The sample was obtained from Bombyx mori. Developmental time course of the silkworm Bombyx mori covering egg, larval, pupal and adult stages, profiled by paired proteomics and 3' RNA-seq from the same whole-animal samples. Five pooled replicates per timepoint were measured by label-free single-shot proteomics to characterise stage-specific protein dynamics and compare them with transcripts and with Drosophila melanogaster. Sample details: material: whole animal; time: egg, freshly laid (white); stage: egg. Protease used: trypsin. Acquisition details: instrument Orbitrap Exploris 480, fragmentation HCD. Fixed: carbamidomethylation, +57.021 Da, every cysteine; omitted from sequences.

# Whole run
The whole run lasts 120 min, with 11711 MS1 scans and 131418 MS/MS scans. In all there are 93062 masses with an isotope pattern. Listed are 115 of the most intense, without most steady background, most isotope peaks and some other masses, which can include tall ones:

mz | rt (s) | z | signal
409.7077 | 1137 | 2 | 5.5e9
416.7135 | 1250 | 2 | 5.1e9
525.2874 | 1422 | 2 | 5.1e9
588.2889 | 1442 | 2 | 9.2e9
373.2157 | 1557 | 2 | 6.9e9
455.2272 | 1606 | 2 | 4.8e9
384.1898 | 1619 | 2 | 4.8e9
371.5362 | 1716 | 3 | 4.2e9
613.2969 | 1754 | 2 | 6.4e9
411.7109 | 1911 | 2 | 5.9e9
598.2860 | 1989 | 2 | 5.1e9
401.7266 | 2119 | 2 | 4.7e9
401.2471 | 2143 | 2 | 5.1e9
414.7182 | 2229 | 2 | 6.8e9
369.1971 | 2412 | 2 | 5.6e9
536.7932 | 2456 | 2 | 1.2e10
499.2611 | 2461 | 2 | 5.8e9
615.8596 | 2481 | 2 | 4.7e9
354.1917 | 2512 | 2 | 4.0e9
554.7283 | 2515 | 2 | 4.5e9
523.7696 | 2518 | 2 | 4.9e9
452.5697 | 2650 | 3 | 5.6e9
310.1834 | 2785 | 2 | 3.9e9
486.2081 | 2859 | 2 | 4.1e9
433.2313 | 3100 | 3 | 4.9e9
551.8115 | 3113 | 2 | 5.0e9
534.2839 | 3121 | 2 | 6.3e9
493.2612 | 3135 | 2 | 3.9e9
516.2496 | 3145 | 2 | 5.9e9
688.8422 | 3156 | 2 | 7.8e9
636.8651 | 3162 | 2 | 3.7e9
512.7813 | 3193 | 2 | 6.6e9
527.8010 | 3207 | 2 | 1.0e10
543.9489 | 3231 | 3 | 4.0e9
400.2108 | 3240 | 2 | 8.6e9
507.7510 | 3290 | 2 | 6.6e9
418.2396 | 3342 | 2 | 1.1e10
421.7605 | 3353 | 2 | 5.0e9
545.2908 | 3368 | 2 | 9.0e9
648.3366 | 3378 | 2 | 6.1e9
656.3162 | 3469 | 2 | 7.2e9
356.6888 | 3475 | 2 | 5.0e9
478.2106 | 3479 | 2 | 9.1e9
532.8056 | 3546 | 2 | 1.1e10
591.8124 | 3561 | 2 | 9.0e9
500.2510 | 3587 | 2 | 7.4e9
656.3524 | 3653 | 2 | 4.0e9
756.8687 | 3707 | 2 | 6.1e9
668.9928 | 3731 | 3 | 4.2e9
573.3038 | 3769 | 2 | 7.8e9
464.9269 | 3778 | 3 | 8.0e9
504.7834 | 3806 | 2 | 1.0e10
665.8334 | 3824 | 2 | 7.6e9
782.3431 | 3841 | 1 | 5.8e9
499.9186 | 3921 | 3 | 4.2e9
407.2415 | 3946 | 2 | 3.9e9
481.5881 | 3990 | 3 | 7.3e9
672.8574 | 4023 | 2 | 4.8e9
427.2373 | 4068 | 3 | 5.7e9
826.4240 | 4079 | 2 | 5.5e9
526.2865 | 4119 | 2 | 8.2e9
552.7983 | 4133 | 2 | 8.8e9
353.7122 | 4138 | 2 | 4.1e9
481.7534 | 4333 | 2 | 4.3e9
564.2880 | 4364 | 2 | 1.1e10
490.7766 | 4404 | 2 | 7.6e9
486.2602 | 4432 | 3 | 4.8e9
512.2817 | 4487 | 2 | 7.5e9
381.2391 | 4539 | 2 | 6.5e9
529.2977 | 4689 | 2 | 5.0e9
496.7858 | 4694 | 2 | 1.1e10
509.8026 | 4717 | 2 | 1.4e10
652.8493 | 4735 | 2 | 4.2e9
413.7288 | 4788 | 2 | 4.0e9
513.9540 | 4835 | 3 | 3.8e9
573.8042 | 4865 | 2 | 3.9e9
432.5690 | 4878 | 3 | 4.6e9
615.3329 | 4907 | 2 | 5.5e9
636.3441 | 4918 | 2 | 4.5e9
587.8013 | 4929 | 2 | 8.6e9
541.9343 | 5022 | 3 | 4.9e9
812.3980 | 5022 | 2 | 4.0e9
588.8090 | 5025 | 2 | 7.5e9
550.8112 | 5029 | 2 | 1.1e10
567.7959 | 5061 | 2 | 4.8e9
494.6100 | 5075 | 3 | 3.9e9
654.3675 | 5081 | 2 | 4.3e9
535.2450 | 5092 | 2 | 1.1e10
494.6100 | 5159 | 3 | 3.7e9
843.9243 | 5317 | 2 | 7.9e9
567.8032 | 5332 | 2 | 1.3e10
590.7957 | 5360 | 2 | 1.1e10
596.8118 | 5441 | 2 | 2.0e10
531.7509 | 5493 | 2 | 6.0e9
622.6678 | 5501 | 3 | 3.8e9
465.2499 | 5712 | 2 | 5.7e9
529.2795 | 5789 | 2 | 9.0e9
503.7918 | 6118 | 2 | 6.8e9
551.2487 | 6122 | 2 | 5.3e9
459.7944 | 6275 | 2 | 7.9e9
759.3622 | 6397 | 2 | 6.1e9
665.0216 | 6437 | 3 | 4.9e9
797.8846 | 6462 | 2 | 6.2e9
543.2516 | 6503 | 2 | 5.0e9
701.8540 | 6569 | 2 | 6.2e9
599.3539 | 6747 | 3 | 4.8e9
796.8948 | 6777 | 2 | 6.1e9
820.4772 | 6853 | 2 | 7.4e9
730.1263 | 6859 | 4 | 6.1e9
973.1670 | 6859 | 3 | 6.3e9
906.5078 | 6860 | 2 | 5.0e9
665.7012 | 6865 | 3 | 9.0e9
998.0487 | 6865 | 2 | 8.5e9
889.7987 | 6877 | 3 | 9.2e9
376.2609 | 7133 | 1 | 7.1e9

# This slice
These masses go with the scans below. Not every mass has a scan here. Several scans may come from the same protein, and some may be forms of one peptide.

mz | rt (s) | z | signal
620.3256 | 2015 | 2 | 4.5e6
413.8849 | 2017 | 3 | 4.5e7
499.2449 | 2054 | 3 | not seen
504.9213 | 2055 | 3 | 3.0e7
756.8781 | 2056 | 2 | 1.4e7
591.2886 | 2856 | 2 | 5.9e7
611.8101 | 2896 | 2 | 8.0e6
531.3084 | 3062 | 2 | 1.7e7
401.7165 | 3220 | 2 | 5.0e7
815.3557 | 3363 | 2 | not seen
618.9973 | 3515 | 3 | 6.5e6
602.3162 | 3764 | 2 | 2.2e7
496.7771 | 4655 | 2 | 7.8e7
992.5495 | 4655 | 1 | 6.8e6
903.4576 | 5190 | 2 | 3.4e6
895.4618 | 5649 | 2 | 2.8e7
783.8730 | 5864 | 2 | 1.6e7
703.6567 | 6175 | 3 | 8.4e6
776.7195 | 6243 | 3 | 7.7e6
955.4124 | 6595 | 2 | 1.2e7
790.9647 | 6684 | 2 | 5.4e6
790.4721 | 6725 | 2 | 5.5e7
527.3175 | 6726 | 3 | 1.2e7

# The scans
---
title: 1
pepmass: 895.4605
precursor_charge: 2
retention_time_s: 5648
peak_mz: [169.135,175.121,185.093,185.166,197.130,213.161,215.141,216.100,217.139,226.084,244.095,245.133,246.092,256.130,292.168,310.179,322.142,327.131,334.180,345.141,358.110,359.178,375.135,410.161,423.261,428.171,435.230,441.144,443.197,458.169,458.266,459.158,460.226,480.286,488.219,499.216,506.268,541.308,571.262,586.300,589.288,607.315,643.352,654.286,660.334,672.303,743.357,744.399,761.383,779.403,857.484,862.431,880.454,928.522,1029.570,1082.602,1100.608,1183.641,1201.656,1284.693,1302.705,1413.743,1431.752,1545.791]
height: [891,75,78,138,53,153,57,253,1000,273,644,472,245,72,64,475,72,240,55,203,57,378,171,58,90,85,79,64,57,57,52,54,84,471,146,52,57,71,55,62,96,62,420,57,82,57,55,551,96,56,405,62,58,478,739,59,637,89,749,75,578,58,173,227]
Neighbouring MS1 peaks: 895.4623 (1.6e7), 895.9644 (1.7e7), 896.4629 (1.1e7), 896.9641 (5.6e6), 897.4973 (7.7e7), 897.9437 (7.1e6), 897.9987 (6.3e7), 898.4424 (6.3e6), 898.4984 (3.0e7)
Candidates, best first:
* LMNETTATALTYGIYK (very high)
From: 97 kDa heat shock protein (101745384, A0A8R2C6R9)
Ions assigned:
310.18,y2 +YK
423.26,y3 +I
480.29,y4 +G
643.35,y5 +Y
744.40,y6 +T
857.48,y7 +L
928.52,y8 +A
1029.57,y9 +T
1100.61,y10 +A
1201.66,y11 +T
1302.71,y12 +T
1431.75,y13 +E
1545.79,y14 +N
245.13,b2 +LM
359.18,b3 +N
488.22,b4 +E
292.17,y2-H2O
1082.60,y10-H2O
1183.64,y11-H2O
1284.69,y12-H2O
1413.74,y13-H2O
571.26,b5-H2O
672.30,b6-H2O
217.14,a2
460.23,a4
197.13,internal LT-H2O
215.14,internal LT
216.10,internal NE-CO
226.08,internal NE-H2O
244.10,internal NE
246.09,internal MN
322.14,internal TYG
327.13,internal NET-H2O
334.18,internal YGI
345.14,internal NET
375.14,internal MNE
435.23,internal LTYG

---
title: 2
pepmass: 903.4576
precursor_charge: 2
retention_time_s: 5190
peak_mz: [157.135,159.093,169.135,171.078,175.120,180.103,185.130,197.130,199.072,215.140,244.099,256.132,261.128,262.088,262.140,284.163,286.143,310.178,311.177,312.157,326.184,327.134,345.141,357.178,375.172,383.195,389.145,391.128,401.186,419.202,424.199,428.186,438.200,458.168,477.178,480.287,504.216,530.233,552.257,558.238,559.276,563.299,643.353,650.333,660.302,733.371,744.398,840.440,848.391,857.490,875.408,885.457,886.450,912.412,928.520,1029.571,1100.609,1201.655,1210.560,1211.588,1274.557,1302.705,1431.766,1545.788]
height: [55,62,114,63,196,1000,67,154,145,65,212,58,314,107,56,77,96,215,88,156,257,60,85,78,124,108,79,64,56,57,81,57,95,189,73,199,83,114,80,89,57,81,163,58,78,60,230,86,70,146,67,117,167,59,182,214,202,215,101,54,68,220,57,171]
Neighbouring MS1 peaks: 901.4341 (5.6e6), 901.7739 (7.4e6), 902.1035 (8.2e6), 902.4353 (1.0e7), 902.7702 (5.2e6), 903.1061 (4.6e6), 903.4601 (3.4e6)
Against scan 1, the neutral mass is about 15.99 Da heavier. Shared peaks include that scan's y6, y7, y8, y9, y10, y11, y12 and y14. Shifted by that mass: that scan's b2 to 261.13, b3 to 375.17, b4 to 504.22.
Candidates, best first:
* LM(+15.99)NETTATALTYGIYK (very high)
From: 97 kDa heat shock protein (101745384, A0A8R2C6R9)
Ions assigned:
310.18,y2 +YK
480.29,y4 +GI
643.35,y5 +Y
744.40,y6 +T
857.49,y7 +L
928.52,y8 +A
1029.57,y9 +T
1100.61,y10 +A
1201.66,y11 +T
1302.71,y12 +T
1545.79,y14 +NE
261.13,b2 +LM(+15.99)
375.17,b3 +N
504.22,b4 +E
197.13,b2-CH4SO
311.18,b3-CH4SO
327.13,internal NET-H2O
345.14,internal NET
391.13,internal M(+15.99)NE

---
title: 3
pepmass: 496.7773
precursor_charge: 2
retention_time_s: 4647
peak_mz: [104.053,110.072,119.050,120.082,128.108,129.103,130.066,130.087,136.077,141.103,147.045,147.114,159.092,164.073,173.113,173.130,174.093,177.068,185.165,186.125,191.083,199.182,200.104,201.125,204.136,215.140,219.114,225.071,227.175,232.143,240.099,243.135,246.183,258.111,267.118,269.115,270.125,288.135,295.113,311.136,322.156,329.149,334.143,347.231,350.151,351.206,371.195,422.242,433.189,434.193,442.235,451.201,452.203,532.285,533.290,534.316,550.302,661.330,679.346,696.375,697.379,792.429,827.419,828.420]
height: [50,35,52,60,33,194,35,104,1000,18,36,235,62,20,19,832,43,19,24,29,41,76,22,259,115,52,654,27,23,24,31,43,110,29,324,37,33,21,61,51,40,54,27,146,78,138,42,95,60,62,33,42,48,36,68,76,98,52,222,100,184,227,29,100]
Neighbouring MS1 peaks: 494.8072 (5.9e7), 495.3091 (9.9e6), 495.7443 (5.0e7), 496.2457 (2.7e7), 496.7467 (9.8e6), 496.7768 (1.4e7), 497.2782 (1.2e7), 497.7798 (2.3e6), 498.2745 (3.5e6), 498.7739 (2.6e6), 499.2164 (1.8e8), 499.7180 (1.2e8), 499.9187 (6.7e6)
Candidates, best first:
* SLIEQAFGK (very high)
From: 97 kDa heat shock protein (101745384, A0A8R2C6R9)
Ions assigned:
147.11,y1 +K
204.14,y2 +G
351.21,y3 +F
422.24,y4 +A
550.30,y5 +Q
679.35,y6 +E
792.43,y7 +I
201.13,b2 +SL
129.10,y1-H2O
130.09,y1-NH3
186.13,y2-H2O
661.33,y6-H2O
173.13,a2
311.14,internal EQA-H2O
329.15,internal EQA
371.20,internal IEQ
442.24,internal IEQA
120.08,immonium F

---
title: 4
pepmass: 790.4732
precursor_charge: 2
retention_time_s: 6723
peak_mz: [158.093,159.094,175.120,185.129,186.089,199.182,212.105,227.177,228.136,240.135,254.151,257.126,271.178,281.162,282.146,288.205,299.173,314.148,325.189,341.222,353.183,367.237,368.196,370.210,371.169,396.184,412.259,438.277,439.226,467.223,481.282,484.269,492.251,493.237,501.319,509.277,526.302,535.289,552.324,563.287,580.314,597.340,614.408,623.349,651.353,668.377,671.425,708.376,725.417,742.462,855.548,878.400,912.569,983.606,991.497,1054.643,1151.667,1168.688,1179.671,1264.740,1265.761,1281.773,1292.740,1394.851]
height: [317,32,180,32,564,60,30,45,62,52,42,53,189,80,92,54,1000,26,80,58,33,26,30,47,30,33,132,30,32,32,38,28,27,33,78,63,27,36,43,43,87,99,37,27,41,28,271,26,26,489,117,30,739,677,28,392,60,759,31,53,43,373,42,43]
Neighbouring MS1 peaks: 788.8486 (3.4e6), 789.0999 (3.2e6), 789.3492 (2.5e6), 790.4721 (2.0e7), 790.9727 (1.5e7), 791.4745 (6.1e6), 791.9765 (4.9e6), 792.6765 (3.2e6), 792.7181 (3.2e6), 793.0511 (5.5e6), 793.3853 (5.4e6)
Candidates, best first:
* NALLNAAGIAGLNVLR (very high)
From: 97 kDa heat shock protein (101745384, A0A8R2C6R9)
Ions assigned:
175.12,y1 +R
288.21,y2 +L
501.32,y4 +NV
614.41,y5 +L
671.43,y6 +G
742.46,y7 +A
855.55,y8 +I
912.57,y9 +G
983.61,y10 +A
1054.64,y11 +A
1168.69,y12 +N
1281.77,y13 +L
1394.85,y14 +L
186.09,b2 +NA
299.17,b3 +L
412.26,b4 +L
526.30,b5 +N
597.34,b6 +A
668.38,b7 +A
1292.74,b14
1151.67,y12-NH3
1264.74,y13-NH3
281.16,b3-H2O
282.15,b3-NH3
509.28,b5-NH3
580.31,b6-NH3
651.35,b7-NH3
708.38,b8-NH3
158.09,a2
271.18,a3
185.13,internal AL
199.18,internal LL-CO
227.18,internal LL
228.14,internal LN
257.13,internal NAA
314.15,internal NAAG
341.22,internal LLN
370.21,internal LNAA

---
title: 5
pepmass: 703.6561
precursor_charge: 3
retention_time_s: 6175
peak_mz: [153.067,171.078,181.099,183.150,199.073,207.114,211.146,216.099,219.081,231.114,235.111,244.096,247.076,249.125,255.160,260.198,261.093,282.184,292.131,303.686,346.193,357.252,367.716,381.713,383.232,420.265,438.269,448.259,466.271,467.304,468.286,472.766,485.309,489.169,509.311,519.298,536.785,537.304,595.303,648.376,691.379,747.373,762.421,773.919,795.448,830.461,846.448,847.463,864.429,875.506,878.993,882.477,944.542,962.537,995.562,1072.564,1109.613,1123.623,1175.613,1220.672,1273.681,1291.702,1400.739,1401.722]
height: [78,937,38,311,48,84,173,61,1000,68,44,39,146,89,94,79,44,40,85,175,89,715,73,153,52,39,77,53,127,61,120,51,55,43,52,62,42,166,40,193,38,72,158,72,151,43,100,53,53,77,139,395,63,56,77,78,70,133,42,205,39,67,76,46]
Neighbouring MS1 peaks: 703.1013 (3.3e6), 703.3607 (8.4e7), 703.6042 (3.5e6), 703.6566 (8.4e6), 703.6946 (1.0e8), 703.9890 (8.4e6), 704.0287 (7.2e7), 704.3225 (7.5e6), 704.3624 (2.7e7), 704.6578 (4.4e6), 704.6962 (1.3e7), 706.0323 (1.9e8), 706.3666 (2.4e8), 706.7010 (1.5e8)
Candidates, best first:
* NEDGDMEVFPAFHAAPFSK (low)
From: 97 kDa heat shock protein (101745384, A0A8R2C6R9), if the peptide is right
Ions assigned:
1072.56,y10
536.79,y10(2+)
244.10,b2 +NE
216.10,a2

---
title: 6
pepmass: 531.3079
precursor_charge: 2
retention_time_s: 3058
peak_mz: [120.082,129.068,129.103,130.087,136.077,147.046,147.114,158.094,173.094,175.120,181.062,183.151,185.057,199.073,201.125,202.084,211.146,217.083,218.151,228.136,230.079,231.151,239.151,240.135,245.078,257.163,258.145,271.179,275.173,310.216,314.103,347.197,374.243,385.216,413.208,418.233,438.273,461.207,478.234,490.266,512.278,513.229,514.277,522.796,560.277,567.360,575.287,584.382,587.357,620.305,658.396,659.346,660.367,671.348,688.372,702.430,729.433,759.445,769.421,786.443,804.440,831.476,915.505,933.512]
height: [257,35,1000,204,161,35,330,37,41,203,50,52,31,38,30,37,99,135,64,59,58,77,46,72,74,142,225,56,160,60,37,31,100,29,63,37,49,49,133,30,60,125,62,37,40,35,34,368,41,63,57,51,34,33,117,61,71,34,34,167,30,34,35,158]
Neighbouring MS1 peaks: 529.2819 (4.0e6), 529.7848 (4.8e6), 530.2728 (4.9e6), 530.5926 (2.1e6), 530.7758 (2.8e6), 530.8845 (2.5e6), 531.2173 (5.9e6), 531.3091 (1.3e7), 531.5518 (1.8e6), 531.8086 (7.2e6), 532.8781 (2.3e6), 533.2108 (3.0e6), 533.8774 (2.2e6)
Candidates, best first:
* KFSDPLVQK (very high)
From: 97 kDa heat shock protein (101745384, A0A8R2C6R9)
Ions assigned:
147.11,y1 +K
275.17,y2 +Q
374.24,y3 +V
584.38,y5 +PL
786.44,y7 +SD
933.51,y8 +F
478.23,b4
575.29,b5 +P
688.37,b6 +L
915.51,b8 +VQ
129.10,y1-H2O
130.09,y1-NH3
257.16,y2-H2O
258.15,y2-NH3
567.36,y5-NH3
461.21,b4-NH3
671.35,b6-NH3
385.22,b7-H2O(2+)
522.80,precursor-NH3(2+)
183.15,internal PL-CO
211.15,internal PL
228.14,internal VQ
310.22,internal PLV
413.21,internal SDPL
438.27,internal PLVQ
120.08,immonium F

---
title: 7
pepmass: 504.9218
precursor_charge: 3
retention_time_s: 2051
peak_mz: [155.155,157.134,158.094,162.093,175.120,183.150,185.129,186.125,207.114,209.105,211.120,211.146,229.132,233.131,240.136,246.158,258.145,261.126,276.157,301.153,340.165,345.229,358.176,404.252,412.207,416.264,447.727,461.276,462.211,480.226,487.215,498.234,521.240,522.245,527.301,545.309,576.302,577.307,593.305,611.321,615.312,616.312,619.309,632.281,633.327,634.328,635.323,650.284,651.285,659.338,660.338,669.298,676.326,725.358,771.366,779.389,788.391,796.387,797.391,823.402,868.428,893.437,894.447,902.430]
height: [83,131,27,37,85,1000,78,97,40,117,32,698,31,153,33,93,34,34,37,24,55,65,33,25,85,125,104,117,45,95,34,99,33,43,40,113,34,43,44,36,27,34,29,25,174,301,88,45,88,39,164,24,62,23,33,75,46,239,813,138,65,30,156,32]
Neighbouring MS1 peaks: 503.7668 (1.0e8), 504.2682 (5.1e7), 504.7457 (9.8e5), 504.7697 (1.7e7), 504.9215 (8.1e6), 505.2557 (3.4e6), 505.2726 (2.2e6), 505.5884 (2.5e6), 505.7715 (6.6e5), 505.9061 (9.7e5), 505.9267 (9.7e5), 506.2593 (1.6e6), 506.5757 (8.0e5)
Candidates, best first:
* HASTTLNQDEAVAR (very high)
From: 97 kDa heat shock protein (101745384, A0A8R2C6R9)
Ions assigned:
175.12,y1 +R
246.16,y2 +A
345.23,y3 +V
416.26,y4 +A
545.31,y5 +E
660.34,y6 +D
788.39,y7 +Q
902.43,y8 +N
209.11,b2 +HA
498.23,b5 +STT
611.32,b6 +L
725.36,b7 +N
158.09,y1-NH3
229.13,y2-NH3
527.30,y5-H2O
771.37,y7-NH3
480.23,b5-H2O
593.31,b6-H2O

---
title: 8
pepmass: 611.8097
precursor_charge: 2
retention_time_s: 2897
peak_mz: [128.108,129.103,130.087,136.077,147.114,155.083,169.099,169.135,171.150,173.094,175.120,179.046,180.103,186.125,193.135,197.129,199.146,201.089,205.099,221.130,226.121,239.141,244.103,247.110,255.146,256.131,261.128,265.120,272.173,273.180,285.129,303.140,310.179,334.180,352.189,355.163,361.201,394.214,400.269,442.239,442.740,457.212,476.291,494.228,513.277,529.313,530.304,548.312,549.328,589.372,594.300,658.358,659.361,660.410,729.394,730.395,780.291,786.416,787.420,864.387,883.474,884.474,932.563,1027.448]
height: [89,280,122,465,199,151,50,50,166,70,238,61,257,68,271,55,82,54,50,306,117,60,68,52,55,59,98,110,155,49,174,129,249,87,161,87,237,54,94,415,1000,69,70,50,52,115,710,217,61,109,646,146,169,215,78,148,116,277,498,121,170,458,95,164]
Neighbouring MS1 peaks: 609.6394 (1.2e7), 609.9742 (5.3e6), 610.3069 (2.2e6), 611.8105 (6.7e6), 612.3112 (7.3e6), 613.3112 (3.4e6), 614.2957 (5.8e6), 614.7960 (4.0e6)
Candidates, best first:
* (-17.03)-QDLPGAEEKPR (very high)
From: 97 kDa heat shock protein (101745384, A0A8R2C6R9)
Ions assigned:
175.12,y1 +R
272.17,y2 +P
400.27,y3 +K
529.31,y4 +E
658.36,y5 +E
729.39,y6 +A
786.42,y7 +G
883.47,y8 +P
442.24,y8(2+)
494.23,b5
255.15,y2-NH3

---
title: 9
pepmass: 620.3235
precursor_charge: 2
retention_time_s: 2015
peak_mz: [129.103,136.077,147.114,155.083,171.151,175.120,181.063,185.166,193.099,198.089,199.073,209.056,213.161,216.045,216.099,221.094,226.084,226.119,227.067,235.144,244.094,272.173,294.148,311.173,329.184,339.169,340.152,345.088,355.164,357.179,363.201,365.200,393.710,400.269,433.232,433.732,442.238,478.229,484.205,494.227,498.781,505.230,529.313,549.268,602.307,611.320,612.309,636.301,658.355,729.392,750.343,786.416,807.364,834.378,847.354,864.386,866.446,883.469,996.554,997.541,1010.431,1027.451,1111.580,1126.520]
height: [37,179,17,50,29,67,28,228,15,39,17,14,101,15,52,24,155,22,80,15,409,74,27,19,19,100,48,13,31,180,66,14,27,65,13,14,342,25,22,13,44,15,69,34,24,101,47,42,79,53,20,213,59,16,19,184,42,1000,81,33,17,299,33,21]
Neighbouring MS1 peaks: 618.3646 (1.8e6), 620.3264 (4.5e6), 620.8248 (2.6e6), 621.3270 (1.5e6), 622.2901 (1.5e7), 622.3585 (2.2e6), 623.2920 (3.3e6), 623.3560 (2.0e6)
Relative to scan 8, the neutral mass is about 17.03 Da heavier. Recurring here: scan 8's y2, y3, y4, y5, y6, y7, y8 and y8(2+).
Candidates, best first:
* QDLPGAEEKPR (very high)
From: 97 kDa heat shock protein (101745384, A0A8R2C6R9)
Ions assigned:
175.12,y1 +R
272.17,y2 +P
400.27,y3 +K
529.31,y4 +E
658.36,y5 +E
729.39,y6 +A
365.20,y6(2+)
786.42,y7 +G
393.71,y7(2+)
883.47,y8 +P
442.24,y8(2+)
996.55,y9 +L
498.78,y9(2+)
1111.58,y10 +D
244.09,b2 +QD
357.18,b3 +L
866.45,y8-NH3
433.23,y8-H2O(2+)
226.08,b2-H2O
227.07,b2-NH3
339.17,b3-H2O
340.15,b3-NH3
494.23,b5-NH3
216.10,a2
329.18,a3
611.32,precursor-H2O(2+)
155.08,internal PG
226.12,internal PGA
355.16,internal PGAE
484.21,internal PGAEE
433.73,y8-H2O(2+)+i

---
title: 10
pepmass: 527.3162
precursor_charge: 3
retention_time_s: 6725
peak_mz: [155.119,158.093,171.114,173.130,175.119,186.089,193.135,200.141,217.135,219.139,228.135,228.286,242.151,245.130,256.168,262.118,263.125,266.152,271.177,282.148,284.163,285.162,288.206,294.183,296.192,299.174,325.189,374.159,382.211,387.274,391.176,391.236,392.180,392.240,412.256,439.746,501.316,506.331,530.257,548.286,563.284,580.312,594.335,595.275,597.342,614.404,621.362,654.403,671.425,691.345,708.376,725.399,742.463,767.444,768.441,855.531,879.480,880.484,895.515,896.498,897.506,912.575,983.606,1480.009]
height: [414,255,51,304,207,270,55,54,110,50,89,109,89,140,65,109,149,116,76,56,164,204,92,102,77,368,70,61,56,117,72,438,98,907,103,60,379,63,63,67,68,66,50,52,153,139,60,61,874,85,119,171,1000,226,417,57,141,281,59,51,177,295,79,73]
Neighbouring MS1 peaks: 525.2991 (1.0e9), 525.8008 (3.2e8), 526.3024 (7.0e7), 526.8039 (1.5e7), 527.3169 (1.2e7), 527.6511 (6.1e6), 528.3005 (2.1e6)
The same neutral mass as scan 4, in a different charge state and at about the same time. Recurring here: that scan's y1, y2, y4, y5, y6, y7, y9 and y10.
Candidates, best first:
* NALLNAAGIAGLNVLR (very high)
From: 97 kDa heat shock protein (101745384, A0A8R2C6R9)
Ions assigned:
175.12,y1 +R
288.21,y2 +L
387.27,y3 +V
501.32,y4 +N
614.40,y5 +L
671.43,y6 +G
742.46,y7 +A
912.58,y9 +GI
983.61,y10 +A
186.09,b2 +NA
299.17,b3 +L
412.26,b4 +L
597.34,b6 +NA
725.40,b8 +AG
654.40,y6-NH3
282.15,b3-NH3
580.31,b6-NH3
708.38,b8-NH3
158.09,a2
271.18,a3
171.11,internal GI
200.14,internal LN-CO
228.14,internal LN
242.15,internal AGI

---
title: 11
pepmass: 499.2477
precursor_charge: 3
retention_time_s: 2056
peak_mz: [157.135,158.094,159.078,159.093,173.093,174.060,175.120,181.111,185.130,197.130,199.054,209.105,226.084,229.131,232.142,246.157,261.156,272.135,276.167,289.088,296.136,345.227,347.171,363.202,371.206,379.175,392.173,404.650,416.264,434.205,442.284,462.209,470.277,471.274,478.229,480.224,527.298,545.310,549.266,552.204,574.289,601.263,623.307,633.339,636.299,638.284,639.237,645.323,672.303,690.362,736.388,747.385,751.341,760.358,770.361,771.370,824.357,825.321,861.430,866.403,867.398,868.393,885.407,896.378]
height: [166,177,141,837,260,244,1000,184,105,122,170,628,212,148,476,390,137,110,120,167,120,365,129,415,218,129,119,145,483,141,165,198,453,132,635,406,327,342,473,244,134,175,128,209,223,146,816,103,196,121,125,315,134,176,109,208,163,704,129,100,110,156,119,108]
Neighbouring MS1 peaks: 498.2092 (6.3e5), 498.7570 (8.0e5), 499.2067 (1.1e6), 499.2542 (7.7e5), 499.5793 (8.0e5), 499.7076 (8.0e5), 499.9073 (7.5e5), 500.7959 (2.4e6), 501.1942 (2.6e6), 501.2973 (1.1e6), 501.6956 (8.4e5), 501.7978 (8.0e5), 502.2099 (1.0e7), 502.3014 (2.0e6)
Candidates, best first:
* HASTTLN(-17.03)QDEAVAR (low)
* HASTTLNQ(-17.03)DEAVAR (very low)
The doubt is over which residue is modified.
From: 97 kDa heat shock protein (101745384, A0A8R2C6R9), if the peptide is right
Ions assigned, assuming the first:
175.12,y1 +R
246.16,y2 +A
345.23,y3 +V
416.26,y4 +A
545.31,y5 +E
885.41,y8 +N(-17.03)QD
209.11,b2 +HA
296.14,b3 +S
158.09,y1-NH3
229.13,y2-NH3
527.30,y5-H2O
771.37,y7-NH3
867.40,y8-H2O
868.39,y8-NH3
434.21,y8-H2O(2+)
379.18,b4-H2O
480.22,b5-H2O
181.11,a2

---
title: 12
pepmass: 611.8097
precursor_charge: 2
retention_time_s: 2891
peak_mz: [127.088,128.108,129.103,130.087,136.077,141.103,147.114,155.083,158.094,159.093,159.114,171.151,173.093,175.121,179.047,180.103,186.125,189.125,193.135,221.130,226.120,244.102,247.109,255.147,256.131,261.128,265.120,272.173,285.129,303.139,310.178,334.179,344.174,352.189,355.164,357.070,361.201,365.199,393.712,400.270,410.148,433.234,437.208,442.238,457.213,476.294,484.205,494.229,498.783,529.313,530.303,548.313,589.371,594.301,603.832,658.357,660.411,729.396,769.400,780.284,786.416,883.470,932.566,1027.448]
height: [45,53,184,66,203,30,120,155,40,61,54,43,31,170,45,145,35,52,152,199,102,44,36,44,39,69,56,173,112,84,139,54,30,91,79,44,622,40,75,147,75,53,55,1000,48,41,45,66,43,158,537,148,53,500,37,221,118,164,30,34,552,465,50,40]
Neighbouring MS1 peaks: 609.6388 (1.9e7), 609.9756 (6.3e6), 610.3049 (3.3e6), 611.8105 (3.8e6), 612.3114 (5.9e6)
The same precursor as scan 8 and at about the same time. Recurring here: that scan's y2, y3, y4, y5, y6, y7, y8 and y8(2+).
Candidates, best first:
* (-17.03)-QDLPGAEEKPR (very high)
From: 97 kDa heat shock protein (101745384, A0A8R2C6R9)
Ions assigned:
175.12,y1 +R
272.17,y2 +P
400.27,y3 +K
529.31,y4 +E
658.36,y5 +E
729.40,y6 +A
365.20,y6(2+)
786.42,y7 +G
393.71,y7(2+)
883.47,y8 +P
442.24,y8(2+)
498.78,y9(2+) +L
437.21,b4
494.23,b5 +G
158.09,y1-NH3
255.15,y2-NH3
433.23,y8-H2O(2+)
127.09,internal PG-CO
155.08,internal PG
226.12,internal PGA
355.16,internal PGAE
484.21,internal PGAEE

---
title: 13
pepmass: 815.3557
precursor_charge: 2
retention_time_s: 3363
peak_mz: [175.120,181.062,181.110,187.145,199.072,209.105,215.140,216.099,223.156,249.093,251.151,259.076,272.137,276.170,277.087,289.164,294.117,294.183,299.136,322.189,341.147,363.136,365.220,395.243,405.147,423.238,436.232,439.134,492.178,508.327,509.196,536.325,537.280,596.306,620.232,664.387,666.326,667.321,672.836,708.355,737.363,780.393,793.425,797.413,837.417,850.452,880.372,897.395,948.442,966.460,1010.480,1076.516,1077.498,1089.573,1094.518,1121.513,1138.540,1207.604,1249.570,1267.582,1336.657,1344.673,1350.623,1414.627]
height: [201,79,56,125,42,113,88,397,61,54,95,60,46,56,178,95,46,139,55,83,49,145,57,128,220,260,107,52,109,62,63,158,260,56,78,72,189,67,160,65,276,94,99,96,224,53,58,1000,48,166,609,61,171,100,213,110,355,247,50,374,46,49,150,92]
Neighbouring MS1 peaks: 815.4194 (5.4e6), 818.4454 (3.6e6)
Candidates, best first:
* SQM(+15.99)EQICAETFNR (very high)
From: 97 kDa heat shock protein (101745384, A0A8R2C6R9)
Ions assigned:
175.12,y1 +R
289.16,y2 +N
436.23,y3 +F
537.28,y4 +T
666.33,y5 +E
737.36,y6 +A
897.40,y7 +C
1010.48,y8 +I
1138.54,y9 +Q
1267.58,y10 +E
1414.63,y11 +M(+15.99)
216.10,b2 +SQ
363.14,b3 +M(+15.99)
492.18,b4 +E
272.14,y2-NH3
880.37,y7-NH3
1121.51,y9-NH3
1249.57,y10-H2O
1350.62,y11-CH4SO
199.07,b2-NH3
299.14,b3-CH4SO
249.09,internal M(+15.99)E-CO
259.08,internal M(+15.99)E-H2O
277.09,internal M(+15.99)E
405.15,internal QM(+15.99)E
Probably mixed in: TLAHLQEGPSSGSAFK [z=2] - b2 215.14, y2 294.18, y3 365.22, b4 423.24, b5 536.33, y6 596.31, y8 780.39, b7 793.43, y9 837.42, b8 850.45, y10 966.46, y11 1094.52, y12 1207.60, b14 1336.66

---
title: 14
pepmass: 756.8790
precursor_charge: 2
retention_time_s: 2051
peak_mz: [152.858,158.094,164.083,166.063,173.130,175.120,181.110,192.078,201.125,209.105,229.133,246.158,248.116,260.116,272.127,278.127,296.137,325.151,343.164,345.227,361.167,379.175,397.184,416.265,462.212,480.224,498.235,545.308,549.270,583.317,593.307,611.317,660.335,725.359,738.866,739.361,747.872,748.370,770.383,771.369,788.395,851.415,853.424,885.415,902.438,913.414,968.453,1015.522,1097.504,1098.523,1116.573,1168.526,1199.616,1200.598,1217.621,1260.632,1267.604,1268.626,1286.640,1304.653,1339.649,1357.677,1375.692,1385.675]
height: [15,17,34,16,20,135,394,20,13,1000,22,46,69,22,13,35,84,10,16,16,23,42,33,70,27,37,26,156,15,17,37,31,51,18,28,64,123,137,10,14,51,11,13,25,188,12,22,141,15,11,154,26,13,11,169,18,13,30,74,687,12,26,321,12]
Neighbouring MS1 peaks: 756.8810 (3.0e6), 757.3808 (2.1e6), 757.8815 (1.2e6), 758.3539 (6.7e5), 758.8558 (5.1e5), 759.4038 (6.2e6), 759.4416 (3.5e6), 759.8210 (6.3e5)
The same neutral mass as scan 7, at another charge and at about the same time. The peaks in common include scan 7's y1, y2, y3, y4, y5, y6, y7 and y8.
Candidates, best first:
* HASTTLNQDEAVAR (very high)
From: 97 kDa heat shock protein (101745384, A0A8R2C6R9)
Ions assigned:
175.12,y1 +R
246.16,y2 +A
345.23,y3 +V
416.27,y4 +A
545.31,y5 +E
660.34,y6 +D
788.40,y7 +Q
902.44,y8 +N
1015.52,y9 +L
1116.57,y10 +T
1217.62,y11 +T
1304.65,y12 +S
1375.69,y13 +A
209.11,b2 +HA
296.14,b3 +S
397.18,b4 +T
498.24,b5 +T
611.32,b6 +L
725.36,b7 +N
853.42,b8 +Q
968.45,b9 +D
1168.53,b11 +EA
1267.60,b12 +V
158.09,y1-NH3
229.13,y2-NH3
770.38,y7-H2O
771.37,y7-NH3
885.42,y8-NH3
1199.62,y11-H2O
1200.60,y11-NH3
1286.64,y12-H2O
1357.68,y13-H2O
278.13,b3-H2O
379.18,b4-H2O
480.22,b5-H2O
593.31,b6-H2O
181.11,a2
747.87,precursor-H2O(2+)
748.37,precursor-NH3(2+)

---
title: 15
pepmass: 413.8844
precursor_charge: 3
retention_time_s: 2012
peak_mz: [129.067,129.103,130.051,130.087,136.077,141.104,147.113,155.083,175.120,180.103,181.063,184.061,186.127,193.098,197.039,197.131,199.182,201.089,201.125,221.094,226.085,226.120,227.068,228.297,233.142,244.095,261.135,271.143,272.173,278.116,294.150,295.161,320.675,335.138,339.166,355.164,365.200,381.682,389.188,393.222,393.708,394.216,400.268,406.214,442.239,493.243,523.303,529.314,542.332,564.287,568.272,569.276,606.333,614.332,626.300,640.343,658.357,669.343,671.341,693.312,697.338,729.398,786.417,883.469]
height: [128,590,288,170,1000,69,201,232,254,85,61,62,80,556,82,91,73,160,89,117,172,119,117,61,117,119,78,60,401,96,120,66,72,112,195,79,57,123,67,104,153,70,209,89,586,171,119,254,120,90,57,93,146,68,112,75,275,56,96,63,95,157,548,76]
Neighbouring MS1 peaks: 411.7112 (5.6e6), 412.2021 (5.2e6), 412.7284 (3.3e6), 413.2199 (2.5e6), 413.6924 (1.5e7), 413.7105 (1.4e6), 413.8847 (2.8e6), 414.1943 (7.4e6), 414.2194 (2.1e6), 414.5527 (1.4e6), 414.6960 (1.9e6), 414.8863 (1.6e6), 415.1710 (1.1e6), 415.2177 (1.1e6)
The same neutral mass as scan 9, in a different charge state and at about the same time. Recurring here: scan 9's y4, y5, y6, y6(2+), y7, y7(2+), y8 and y8(2+).
Candidates, best first:
* QDLPGAEEKPR (very high)
From: 97 kDa heat shock protein (101745384, A0A8R2C6R9)
Ions assigned:
175.12,y1 +R
272.17,y2 +P
400.27,y3 +K
529.31,y4 +E
658.36,y5 +E
729.40,y6 +A
365.20,y6(2+)
786.42,y7 +G
393.71,y7(2+)
883.47,y8 +P
442.24,y8(2+)
295.16,y8(3+)
244.10,b2 +QD
640.34,y5-H2O
320.68,y5-H2O(2+)
226.09,b2-H2O
227.07,b2-NH3
339.17,b3-H2O
493.24,b5-H2O
564.29,b6-H2O
226.12,internal PGA
355.16,internal PGAE

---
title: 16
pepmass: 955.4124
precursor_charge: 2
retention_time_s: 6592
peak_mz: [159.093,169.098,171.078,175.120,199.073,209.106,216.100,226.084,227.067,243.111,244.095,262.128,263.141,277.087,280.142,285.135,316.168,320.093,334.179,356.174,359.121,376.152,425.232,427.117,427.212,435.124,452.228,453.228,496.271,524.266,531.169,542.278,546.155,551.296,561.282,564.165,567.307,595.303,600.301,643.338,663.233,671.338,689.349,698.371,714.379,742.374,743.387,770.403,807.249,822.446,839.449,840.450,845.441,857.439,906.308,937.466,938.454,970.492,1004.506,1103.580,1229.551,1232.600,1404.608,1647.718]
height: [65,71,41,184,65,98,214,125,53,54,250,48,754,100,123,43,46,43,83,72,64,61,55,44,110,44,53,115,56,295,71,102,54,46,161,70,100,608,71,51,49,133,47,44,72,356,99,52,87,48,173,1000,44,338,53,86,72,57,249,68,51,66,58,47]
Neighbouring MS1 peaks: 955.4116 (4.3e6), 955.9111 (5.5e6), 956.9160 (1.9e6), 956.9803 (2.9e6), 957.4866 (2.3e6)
Candidates, best first:
* NEDGDM(+15.99)EVFPAFHAAPF (very high)
From: 97 kDa heat shock protein (101745384, A0A8R2C6R9)
Ions assigned:
263.14,y2 +PF
334.18,y3 +A
542.28,y5 +HA
689.35,y6 +F
857.44,y8 +PA
1004.51,y9 +F
1103.58,y10 +V
1232.60,y11 +E
244.10,b2 +NE
359.12,b3 +D
531.17,b5 +GD
807.25,b7 +M(+15.99)E
906.31,b8 +V
1647.72,b15
316.17,y3-H2O
226.08,b2-H2O
227.07,b2-NH3
216.10,a2
280.14,internal HAA
320.09,internal GDM(+15.99)
356.17,internal AFH
427.21,internal AFHA
435.12,internal DGDM(+15.99)
453.23,internal PAFH
524.27,internal PAFHA
595.30,internal PAFHAA

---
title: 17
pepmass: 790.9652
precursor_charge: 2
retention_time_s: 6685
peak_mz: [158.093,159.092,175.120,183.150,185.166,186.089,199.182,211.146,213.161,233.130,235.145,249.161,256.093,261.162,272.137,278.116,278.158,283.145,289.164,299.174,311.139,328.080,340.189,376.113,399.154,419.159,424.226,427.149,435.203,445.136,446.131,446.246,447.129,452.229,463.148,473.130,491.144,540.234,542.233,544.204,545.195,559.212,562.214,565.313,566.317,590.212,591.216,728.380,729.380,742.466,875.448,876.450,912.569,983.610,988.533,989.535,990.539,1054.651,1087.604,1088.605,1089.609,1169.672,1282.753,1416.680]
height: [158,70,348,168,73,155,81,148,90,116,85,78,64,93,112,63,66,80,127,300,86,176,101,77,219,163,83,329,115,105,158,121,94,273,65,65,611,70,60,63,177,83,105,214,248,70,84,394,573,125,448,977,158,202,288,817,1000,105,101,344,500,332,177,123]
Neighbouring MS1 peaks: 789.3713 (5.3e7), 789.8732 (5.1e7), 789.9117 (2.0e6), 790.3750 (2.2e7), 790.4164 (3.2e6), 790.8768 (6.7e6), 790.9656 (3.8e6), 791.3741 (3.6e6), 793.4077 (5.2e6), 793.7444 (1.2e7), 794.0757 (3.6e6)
Relative to scan 4, this peptide measures about 0.98 Da heavier. Shared peaks include scan 4's b2, b3, y1, y7, y9, y10 and y11. Moved by the same mass: scan 4's y12 to 1169.67, y13 to 1282.75.
Candidates, best first:
* NALLN(+0.98)AAGIAGLNVLR (very high)
From: 97 kDa heat shock protein (101745384, A0A8R2C6R9)
Ions assigned:
175.12,y1 +R
742.47,y7
912.57,y9 +GI
983.61,y10 +A
1054.65,y11 +A
1169.67,y12 +N(+0.98)
1282.75,y13 +L
186.09,b2 +NA
299.17,b3 +L
158.09,a2

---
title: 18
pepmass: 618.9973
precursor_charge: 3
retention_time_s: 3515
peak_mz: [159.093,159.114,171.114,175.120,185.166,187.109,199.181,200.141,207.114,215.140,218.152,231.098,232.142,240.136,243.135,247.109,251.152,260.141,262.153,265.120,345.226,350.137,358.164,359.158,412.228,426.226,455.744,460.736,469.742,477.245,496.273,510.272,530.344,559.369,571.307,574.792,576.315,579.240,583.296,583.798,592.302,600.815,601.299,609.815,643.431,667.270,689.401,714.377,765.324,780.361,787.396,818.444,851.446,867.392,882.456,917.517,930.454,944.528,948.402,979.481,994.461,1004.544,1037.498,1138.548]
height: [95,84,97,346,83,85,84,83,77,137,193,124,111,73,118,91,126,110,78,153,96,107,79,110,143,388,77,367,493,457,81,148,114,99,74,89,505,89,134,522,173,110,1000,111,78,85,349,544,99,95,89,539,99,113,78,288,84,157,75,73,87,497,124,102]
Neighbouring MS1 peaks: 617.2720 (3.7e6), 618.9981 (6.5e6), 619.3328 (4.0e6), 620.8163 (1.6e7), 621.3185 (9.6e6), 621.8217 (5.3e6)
Candidates, best first:
* LRSEDIHSVEIVGGSTR (very high)
From: 97 kDa heat shock protein (101745384, A0A8R2C6R9)
Ions assigned:
175.12,y1 +R
477.25,y5
576.32,y6 +V
689.40,y7 +I
818.44,y8 +E
917.52,y9 +V
1004.54,y10 +S
571.31,y11(2+) +H
601.30,b5
714.38,b6 +I
851.45,b7 +H
426.23,b7(2+)
469.74,b8(2+) +S
583.80,b10(2+) +VE
460.74,b8-H2O(2+)
510.27,b9-H2O(2+)
574.79,b10-H2O(2+)
159.11,internal SV-CO
187.11,internal SV
215.14,internal EI-CO
243.14,internal EI
251.15,internal IH
358.16,internal EDI

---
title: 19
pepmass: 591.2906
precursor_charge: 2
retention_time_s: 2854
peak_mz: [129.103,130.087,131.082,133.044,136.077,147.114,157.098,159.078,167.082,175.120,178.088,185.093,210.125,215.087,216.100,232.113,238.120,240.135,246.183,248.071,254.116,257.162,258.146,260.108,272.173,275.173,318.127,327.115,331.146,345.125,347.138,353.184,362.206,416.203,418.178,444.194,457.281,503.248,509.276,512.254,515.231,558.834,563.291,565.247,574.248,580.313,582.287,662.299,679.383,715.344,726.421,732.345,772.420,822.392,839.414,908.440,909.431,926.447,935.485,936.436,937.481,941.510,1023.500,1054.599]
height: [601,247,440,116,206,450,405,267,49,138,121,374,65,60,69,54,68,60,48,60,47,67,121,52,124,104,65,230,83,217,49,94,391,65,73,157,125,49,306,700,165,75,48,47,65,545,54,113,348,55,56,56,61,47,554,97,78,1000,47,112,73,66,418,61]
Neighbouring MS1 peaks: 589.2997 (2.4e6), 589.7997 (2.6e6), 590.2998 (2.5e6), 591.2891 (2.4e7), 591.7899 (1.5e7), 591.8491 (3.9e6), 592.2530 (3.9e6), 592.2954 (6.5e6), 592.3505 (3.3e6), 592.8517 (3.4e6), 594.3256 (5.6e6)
Candidates, best first:
* GTPSCVAFSQK (very high)
From: 97 kDa heat shock protein (101745384, A0A8R2C6R9)
Ions assigned:
147.11,y1 +K
275.17,y2 +Q
362.21,y3 +S
509.28,y4 +F
580.31,y5 +A
679.38,y6 +V
839.41,y7 +C
926.45,y8 +S
1023.50,y9 +P
512.25,y9(2+)
159.08,b2 +GT
129.10,y1-H2O
130.09,y1-NH3
257.16,y2-H2O
258.15,y2-NH3
563.29,y5-NH3
822.39,y7-NH3
908.44,y8-H2O
503.25,y9-H2O(2+)
238.12,b3-H2O
131.08,a2
582.29,precursor-H2O(2+)
157.10,internal PS-CO
167.08,internal PS-H2O
185.09,internal PS
216.10,internal SQ
232.11,internal CV-CO
248.07,internal SC
260.11,internal CV
327.12,internal PSC-H2O
331.15,internal CVA
345.13,internal PSC
347.14,internal SCV
418.18,internal SCVA
444.19,internal PSCV
515.23,internal PSCVA
662.30,internal PSCVAF
133.04,immonium C(cam)

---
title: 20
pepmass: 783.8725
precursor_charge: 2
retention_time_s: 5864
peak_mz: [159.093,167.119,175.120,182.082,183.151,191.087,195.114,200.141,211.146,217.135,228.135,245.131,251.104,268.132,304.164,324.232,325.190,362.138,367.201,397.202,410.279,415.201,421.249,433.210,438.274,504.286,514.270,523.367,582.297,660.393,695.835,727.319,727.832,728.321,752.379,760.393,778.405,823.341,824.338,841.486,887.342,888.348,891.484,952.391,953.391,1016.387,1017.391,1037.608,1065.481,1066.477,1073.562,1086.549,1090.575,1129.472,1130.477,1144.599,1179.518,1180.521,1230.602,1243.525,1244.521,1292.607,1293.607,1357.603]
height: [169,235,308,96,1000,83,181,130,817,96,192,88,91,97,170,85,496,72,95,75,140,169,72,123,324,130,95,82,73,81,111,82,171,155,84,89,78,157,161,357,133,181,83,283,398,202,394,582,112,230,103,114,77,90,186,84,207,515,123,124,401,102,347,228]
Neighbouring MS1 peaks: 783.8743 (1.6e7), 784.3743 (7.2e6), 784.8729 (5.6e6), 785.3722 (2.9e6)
Candidates, best first:
* LPLNIECFM(+15.99)EER (very high)
From: 97 kDa heat shock protein (101745384, A0A8R2C6R9)
Ions assigned:
175.12,y1 +R
304.16,y2 +E
433.21,y3 +E
727.32,y5 +FM(+15.99)
887.34,y6 +C
1016.39,y7 +E
1129.47,y8 +I
1243.53,y9 +N
211.15,b2 +LP
324.23,b3 +L
438.27,b4 +N
415.20,y3-H2O
823.34,y6-CH4SO
952.39,y7-CH4SO
1065.48,y8-CH4SO
1179.52,y9-CH4SO
1292.61,y10-CH4SO
421.25,b4-NH3
183.15,a2
410.28,a4
325.19,internal PLN
824.34,y6-CH4SO+i

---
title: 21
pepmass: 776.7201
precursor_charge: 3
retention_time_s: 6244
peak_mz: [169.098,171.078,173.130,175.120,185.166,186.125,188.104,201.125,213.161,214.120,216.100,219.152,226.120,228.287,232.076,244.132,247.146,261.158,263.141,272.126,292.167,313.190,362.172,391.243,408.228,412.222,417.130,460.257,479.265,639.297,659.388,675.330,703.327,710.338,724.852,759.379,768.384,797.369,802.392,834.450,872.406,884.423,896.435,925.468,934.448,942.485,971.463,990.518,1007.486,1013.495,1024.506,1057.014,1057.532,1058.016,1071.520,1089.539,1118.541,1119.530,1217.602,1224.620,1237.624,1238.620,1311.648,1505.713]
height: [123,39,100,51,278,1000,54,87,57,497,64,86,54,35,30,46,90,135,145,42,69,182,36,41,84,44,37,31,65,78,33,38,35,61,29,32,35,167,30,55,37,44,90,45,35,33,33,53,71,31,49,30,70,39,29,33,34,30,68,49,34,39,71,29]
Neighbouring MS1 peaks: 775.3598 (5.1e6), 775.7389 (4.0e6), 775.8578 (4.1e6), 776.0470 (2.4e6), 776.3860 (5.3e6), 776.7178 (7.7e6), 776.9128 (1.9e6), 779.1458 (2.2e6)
Candidates, best first:
* NVVFVDFGHSSLQVSACAFNK selected as M+2 (very high)
From: 97 kDa heat shock protein (101745384, A0A8R2C6R9)
Ions assigned:
261.16,y2 +NK
408.23,y3 +F
479.27,y4 +A
639.30,y5 +C
710.34,y6 +A
797.37,y7 +S
896.44,y8 +V
1024.51,y9 +Q
1224.62,y11 +SL
1311.65,y12 +S
724.85,y13(2+) +H
1505.71,y14 +G
884.42,y16(2+) +DF
1007.49,y18(2+) +FV
1057.01,y19(2+) +V
214.12,b2 +NV
313.19,b3 +V
460.26,b4 +F
244.13,y2-NH3
186.13,a2
173.13,internal SL-CO
201.13,internal SL
219.15,internal VF-CO
232.08,internal AC
247.15,internal VF
362.17,internal FVD

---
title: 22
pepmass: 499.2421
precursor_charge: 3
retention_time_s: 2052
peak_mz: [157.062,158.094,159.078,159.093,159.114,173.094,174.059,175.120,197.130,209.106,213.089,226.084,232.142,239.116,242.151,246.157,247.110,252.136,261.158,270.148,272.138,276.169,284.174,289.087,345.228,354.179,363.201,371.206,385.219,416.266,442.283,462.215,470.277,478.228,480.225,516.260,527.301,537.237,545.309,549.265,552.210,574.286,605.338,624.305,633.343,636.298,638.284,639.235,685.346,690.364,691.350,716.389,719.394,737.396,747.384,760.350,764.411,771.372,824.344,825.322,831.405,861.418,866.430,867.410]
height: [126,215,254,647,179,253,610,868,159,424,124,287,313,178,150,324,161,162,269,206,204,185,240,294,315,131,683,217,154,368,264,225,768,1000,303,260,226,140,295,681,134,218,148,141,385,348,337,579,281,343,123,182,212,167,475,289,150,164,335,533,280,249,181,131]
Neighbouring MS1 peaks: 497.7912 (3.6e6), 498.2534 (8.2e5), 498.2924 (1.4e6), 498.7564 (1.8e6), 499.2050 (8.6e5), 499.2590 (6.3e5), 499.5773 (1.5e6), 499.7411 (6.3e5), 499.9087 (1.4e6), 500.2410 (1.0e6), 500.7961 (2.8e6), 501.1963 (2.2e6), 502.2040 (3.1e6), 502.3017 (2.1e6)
Candidates, best first:
* HASTTLN(-17.03)QDEAVAR (very low)
* HASTTLNQ(-17.03)DEAVAR (very low)
The doubt is over which residue is modified.
From: 97 kDa heat shock protein (101745384, A0A8R2C6R9), if the peptide is right
Ions assigned, assuming the first:
175.12,y1 +R
246.16,y2 +A
345.23,y3 +V
416.27,y4 +A
545.31,y5 +E
209.11,b2 +HA
158.09,y1-NH3
527.30,y5-H2O
771.37,y7-NH3
867.41,y8-H2O
480.23,b5-H2O

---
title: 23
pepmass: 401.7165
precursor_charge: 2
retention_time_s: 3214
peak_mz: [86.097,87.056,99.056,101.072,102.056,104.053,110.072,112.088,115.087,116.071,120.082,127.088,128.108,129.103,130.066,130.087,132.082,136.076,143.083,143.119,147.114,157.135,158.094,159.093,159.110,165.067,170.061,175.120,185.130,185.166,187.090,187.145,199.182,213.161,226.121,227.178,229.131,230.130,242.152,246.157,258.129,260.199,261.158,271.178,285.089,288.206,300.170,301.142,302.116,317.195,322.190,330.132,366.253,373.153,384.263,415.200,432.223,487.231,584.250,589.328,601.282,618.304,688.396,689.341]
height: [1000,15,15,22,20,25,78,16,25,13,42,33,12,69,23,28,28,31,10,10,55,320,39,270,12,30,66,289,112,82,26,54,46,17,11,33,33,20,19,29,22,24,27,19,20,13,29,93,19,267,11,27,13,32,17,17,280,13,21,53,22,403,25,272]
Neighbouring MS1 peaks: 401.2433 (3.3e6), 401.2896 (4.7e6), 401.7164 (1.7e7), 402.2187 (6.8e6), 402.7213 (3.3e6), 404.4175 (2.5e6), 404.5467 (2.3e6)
Candidates, best first:
* LAWDAAR (very high)
From: 97 kDa heat shock protein (101745384, A0A8R2C6R9)
Ions assigned:
175.12,y1 +R
246.16,y2 +A
317.20,y3 +A
432.22,y4 +D
618.30,y5 +W
689.34,y6 +A
185.13,b2 +LA
158.09,y1-NH3
229.13,y2-NH3
300.17,y3-NH3
415.20,y4-NH3
601.28,y5-NH3
301.14,y5-NH3(2+)
157.14,a2
115.09,internal AA-CO
143.08,internal AA
302.12,internal WD
373.15,internal AWD
86.10,immonium L/I
112.09,immonium R-NH3
159.09,immonium W

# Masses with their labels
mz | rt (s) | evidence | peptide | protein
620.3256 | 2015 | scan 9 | QDLPGAEEKPR | 97 kDa heat shock protein (A0A8R2C6R9)
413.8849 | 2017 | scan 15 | QDLPGAEEKPR | 97 kDa heat shock protein (A0A8R2C6R9)
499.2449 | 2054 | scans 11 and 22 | HASTTLN(-17.03)QDEAVAR (only a guess) | 97 kDa heat shock protein (A0A8R2C6R9), if the peptide is right
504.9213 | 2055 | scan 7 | HASTTLNQDEAVAR | 97 kDa heat shock protein (A0A8R2C6R9)
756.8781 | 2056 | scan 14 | HASTTLNQDEAVAR | 97 kDa heat shock protein (A0A8R2C6R9)
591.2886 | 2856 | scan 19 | GTPSCVAFSQK | 97 kDa heat shock protein (A0A8R2C6R9)
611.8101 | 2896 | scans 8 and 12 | (-17.03)-QDLPGAEEKPR | 97 kDa heat shock protein (A0A8R2C6R9)
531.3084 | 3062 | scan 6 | KFSDPLVQK | 97 kDa heat shock protein (A0A8R2C6R9)
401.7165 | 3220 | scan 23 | LAWDAAR | 97 kDa heat shock protein (A0A8R2C6R9)
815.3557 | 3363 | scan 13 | SQM(+15.99)EQICAETFNR | 97 kDa heat shock protein (A0A8R2C6R9)
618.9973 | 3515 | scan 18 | LRSEDIHSVEIVGGSTR | 97 kDa heat shock protein (A0A8R2C6R9)
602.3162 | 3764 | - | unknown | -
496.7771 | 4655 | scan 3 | SLIEQAFGK | 97 kDa heat shock protein (A0A8R2C6R9)
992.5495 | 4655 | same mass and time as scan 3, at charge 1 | SLIEQAFGK | 97 kDa heat shock protein (A0A8R2C6R9)
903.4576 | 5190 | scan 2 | LM(+15.99)NETTATALTYGIYK | 97 kDa heat shock protein (A0A8R2C6R9)
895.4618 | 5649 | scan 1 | LMNETTATALTYGIYK | 97 kDa heat shock protein (A0A8R2C6R9)
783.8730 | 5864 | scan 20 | LPLNIECFM(+15.99)EER | 97 kDa heat shock protein (A0A8R2C6R9)
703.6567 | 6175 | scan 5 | NEDGDMEVFPAFHAAPFSK (uncertain) | 97 kDa heat shock protein (A0A8R2C6R9), if the peptide is right
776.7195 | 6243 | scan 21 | NVVFVDFGHSSLQVSACAFNK selected as M+2 | 97 kDa heat shock protein (A0A8R2C6R9)
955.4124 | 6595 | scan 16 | NEDGDM(+15.99)EVFPAFHAAPF | 97 kDa heat shock protein (A0A8R2C6R9)
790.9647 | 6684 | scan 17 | NALLN(+0.98)AAGIAGLNVLR | 97 kDa heat shock protein (A0A8R2C6R9)
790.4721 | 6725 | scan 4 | NALLNAAGIAGLNVLR | 97 kDa heat shock protein (A0A8R2C6R9)
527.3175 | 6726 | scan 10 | NALLNAAGIAGLNVLR | 97 kDa heat shock protein (A0A8R2C6R9)

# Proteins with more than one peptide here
- Scans 1, 2, 3, 4, 6, 7, 8, 9, 10, 12, 13, 14, 15, 16, 17, 18, 19, 20, 21 and 23: 13 peptides of 97 kDa heat shock protein (101745384, A0A8R2C6R9). These scans cover residues 37-47, 77-85, 157-220, 287-298, 307-319, 333-349, 355-377 and 407-430 of its 840 residues. Scans 5, 11 and 22 may belong here too.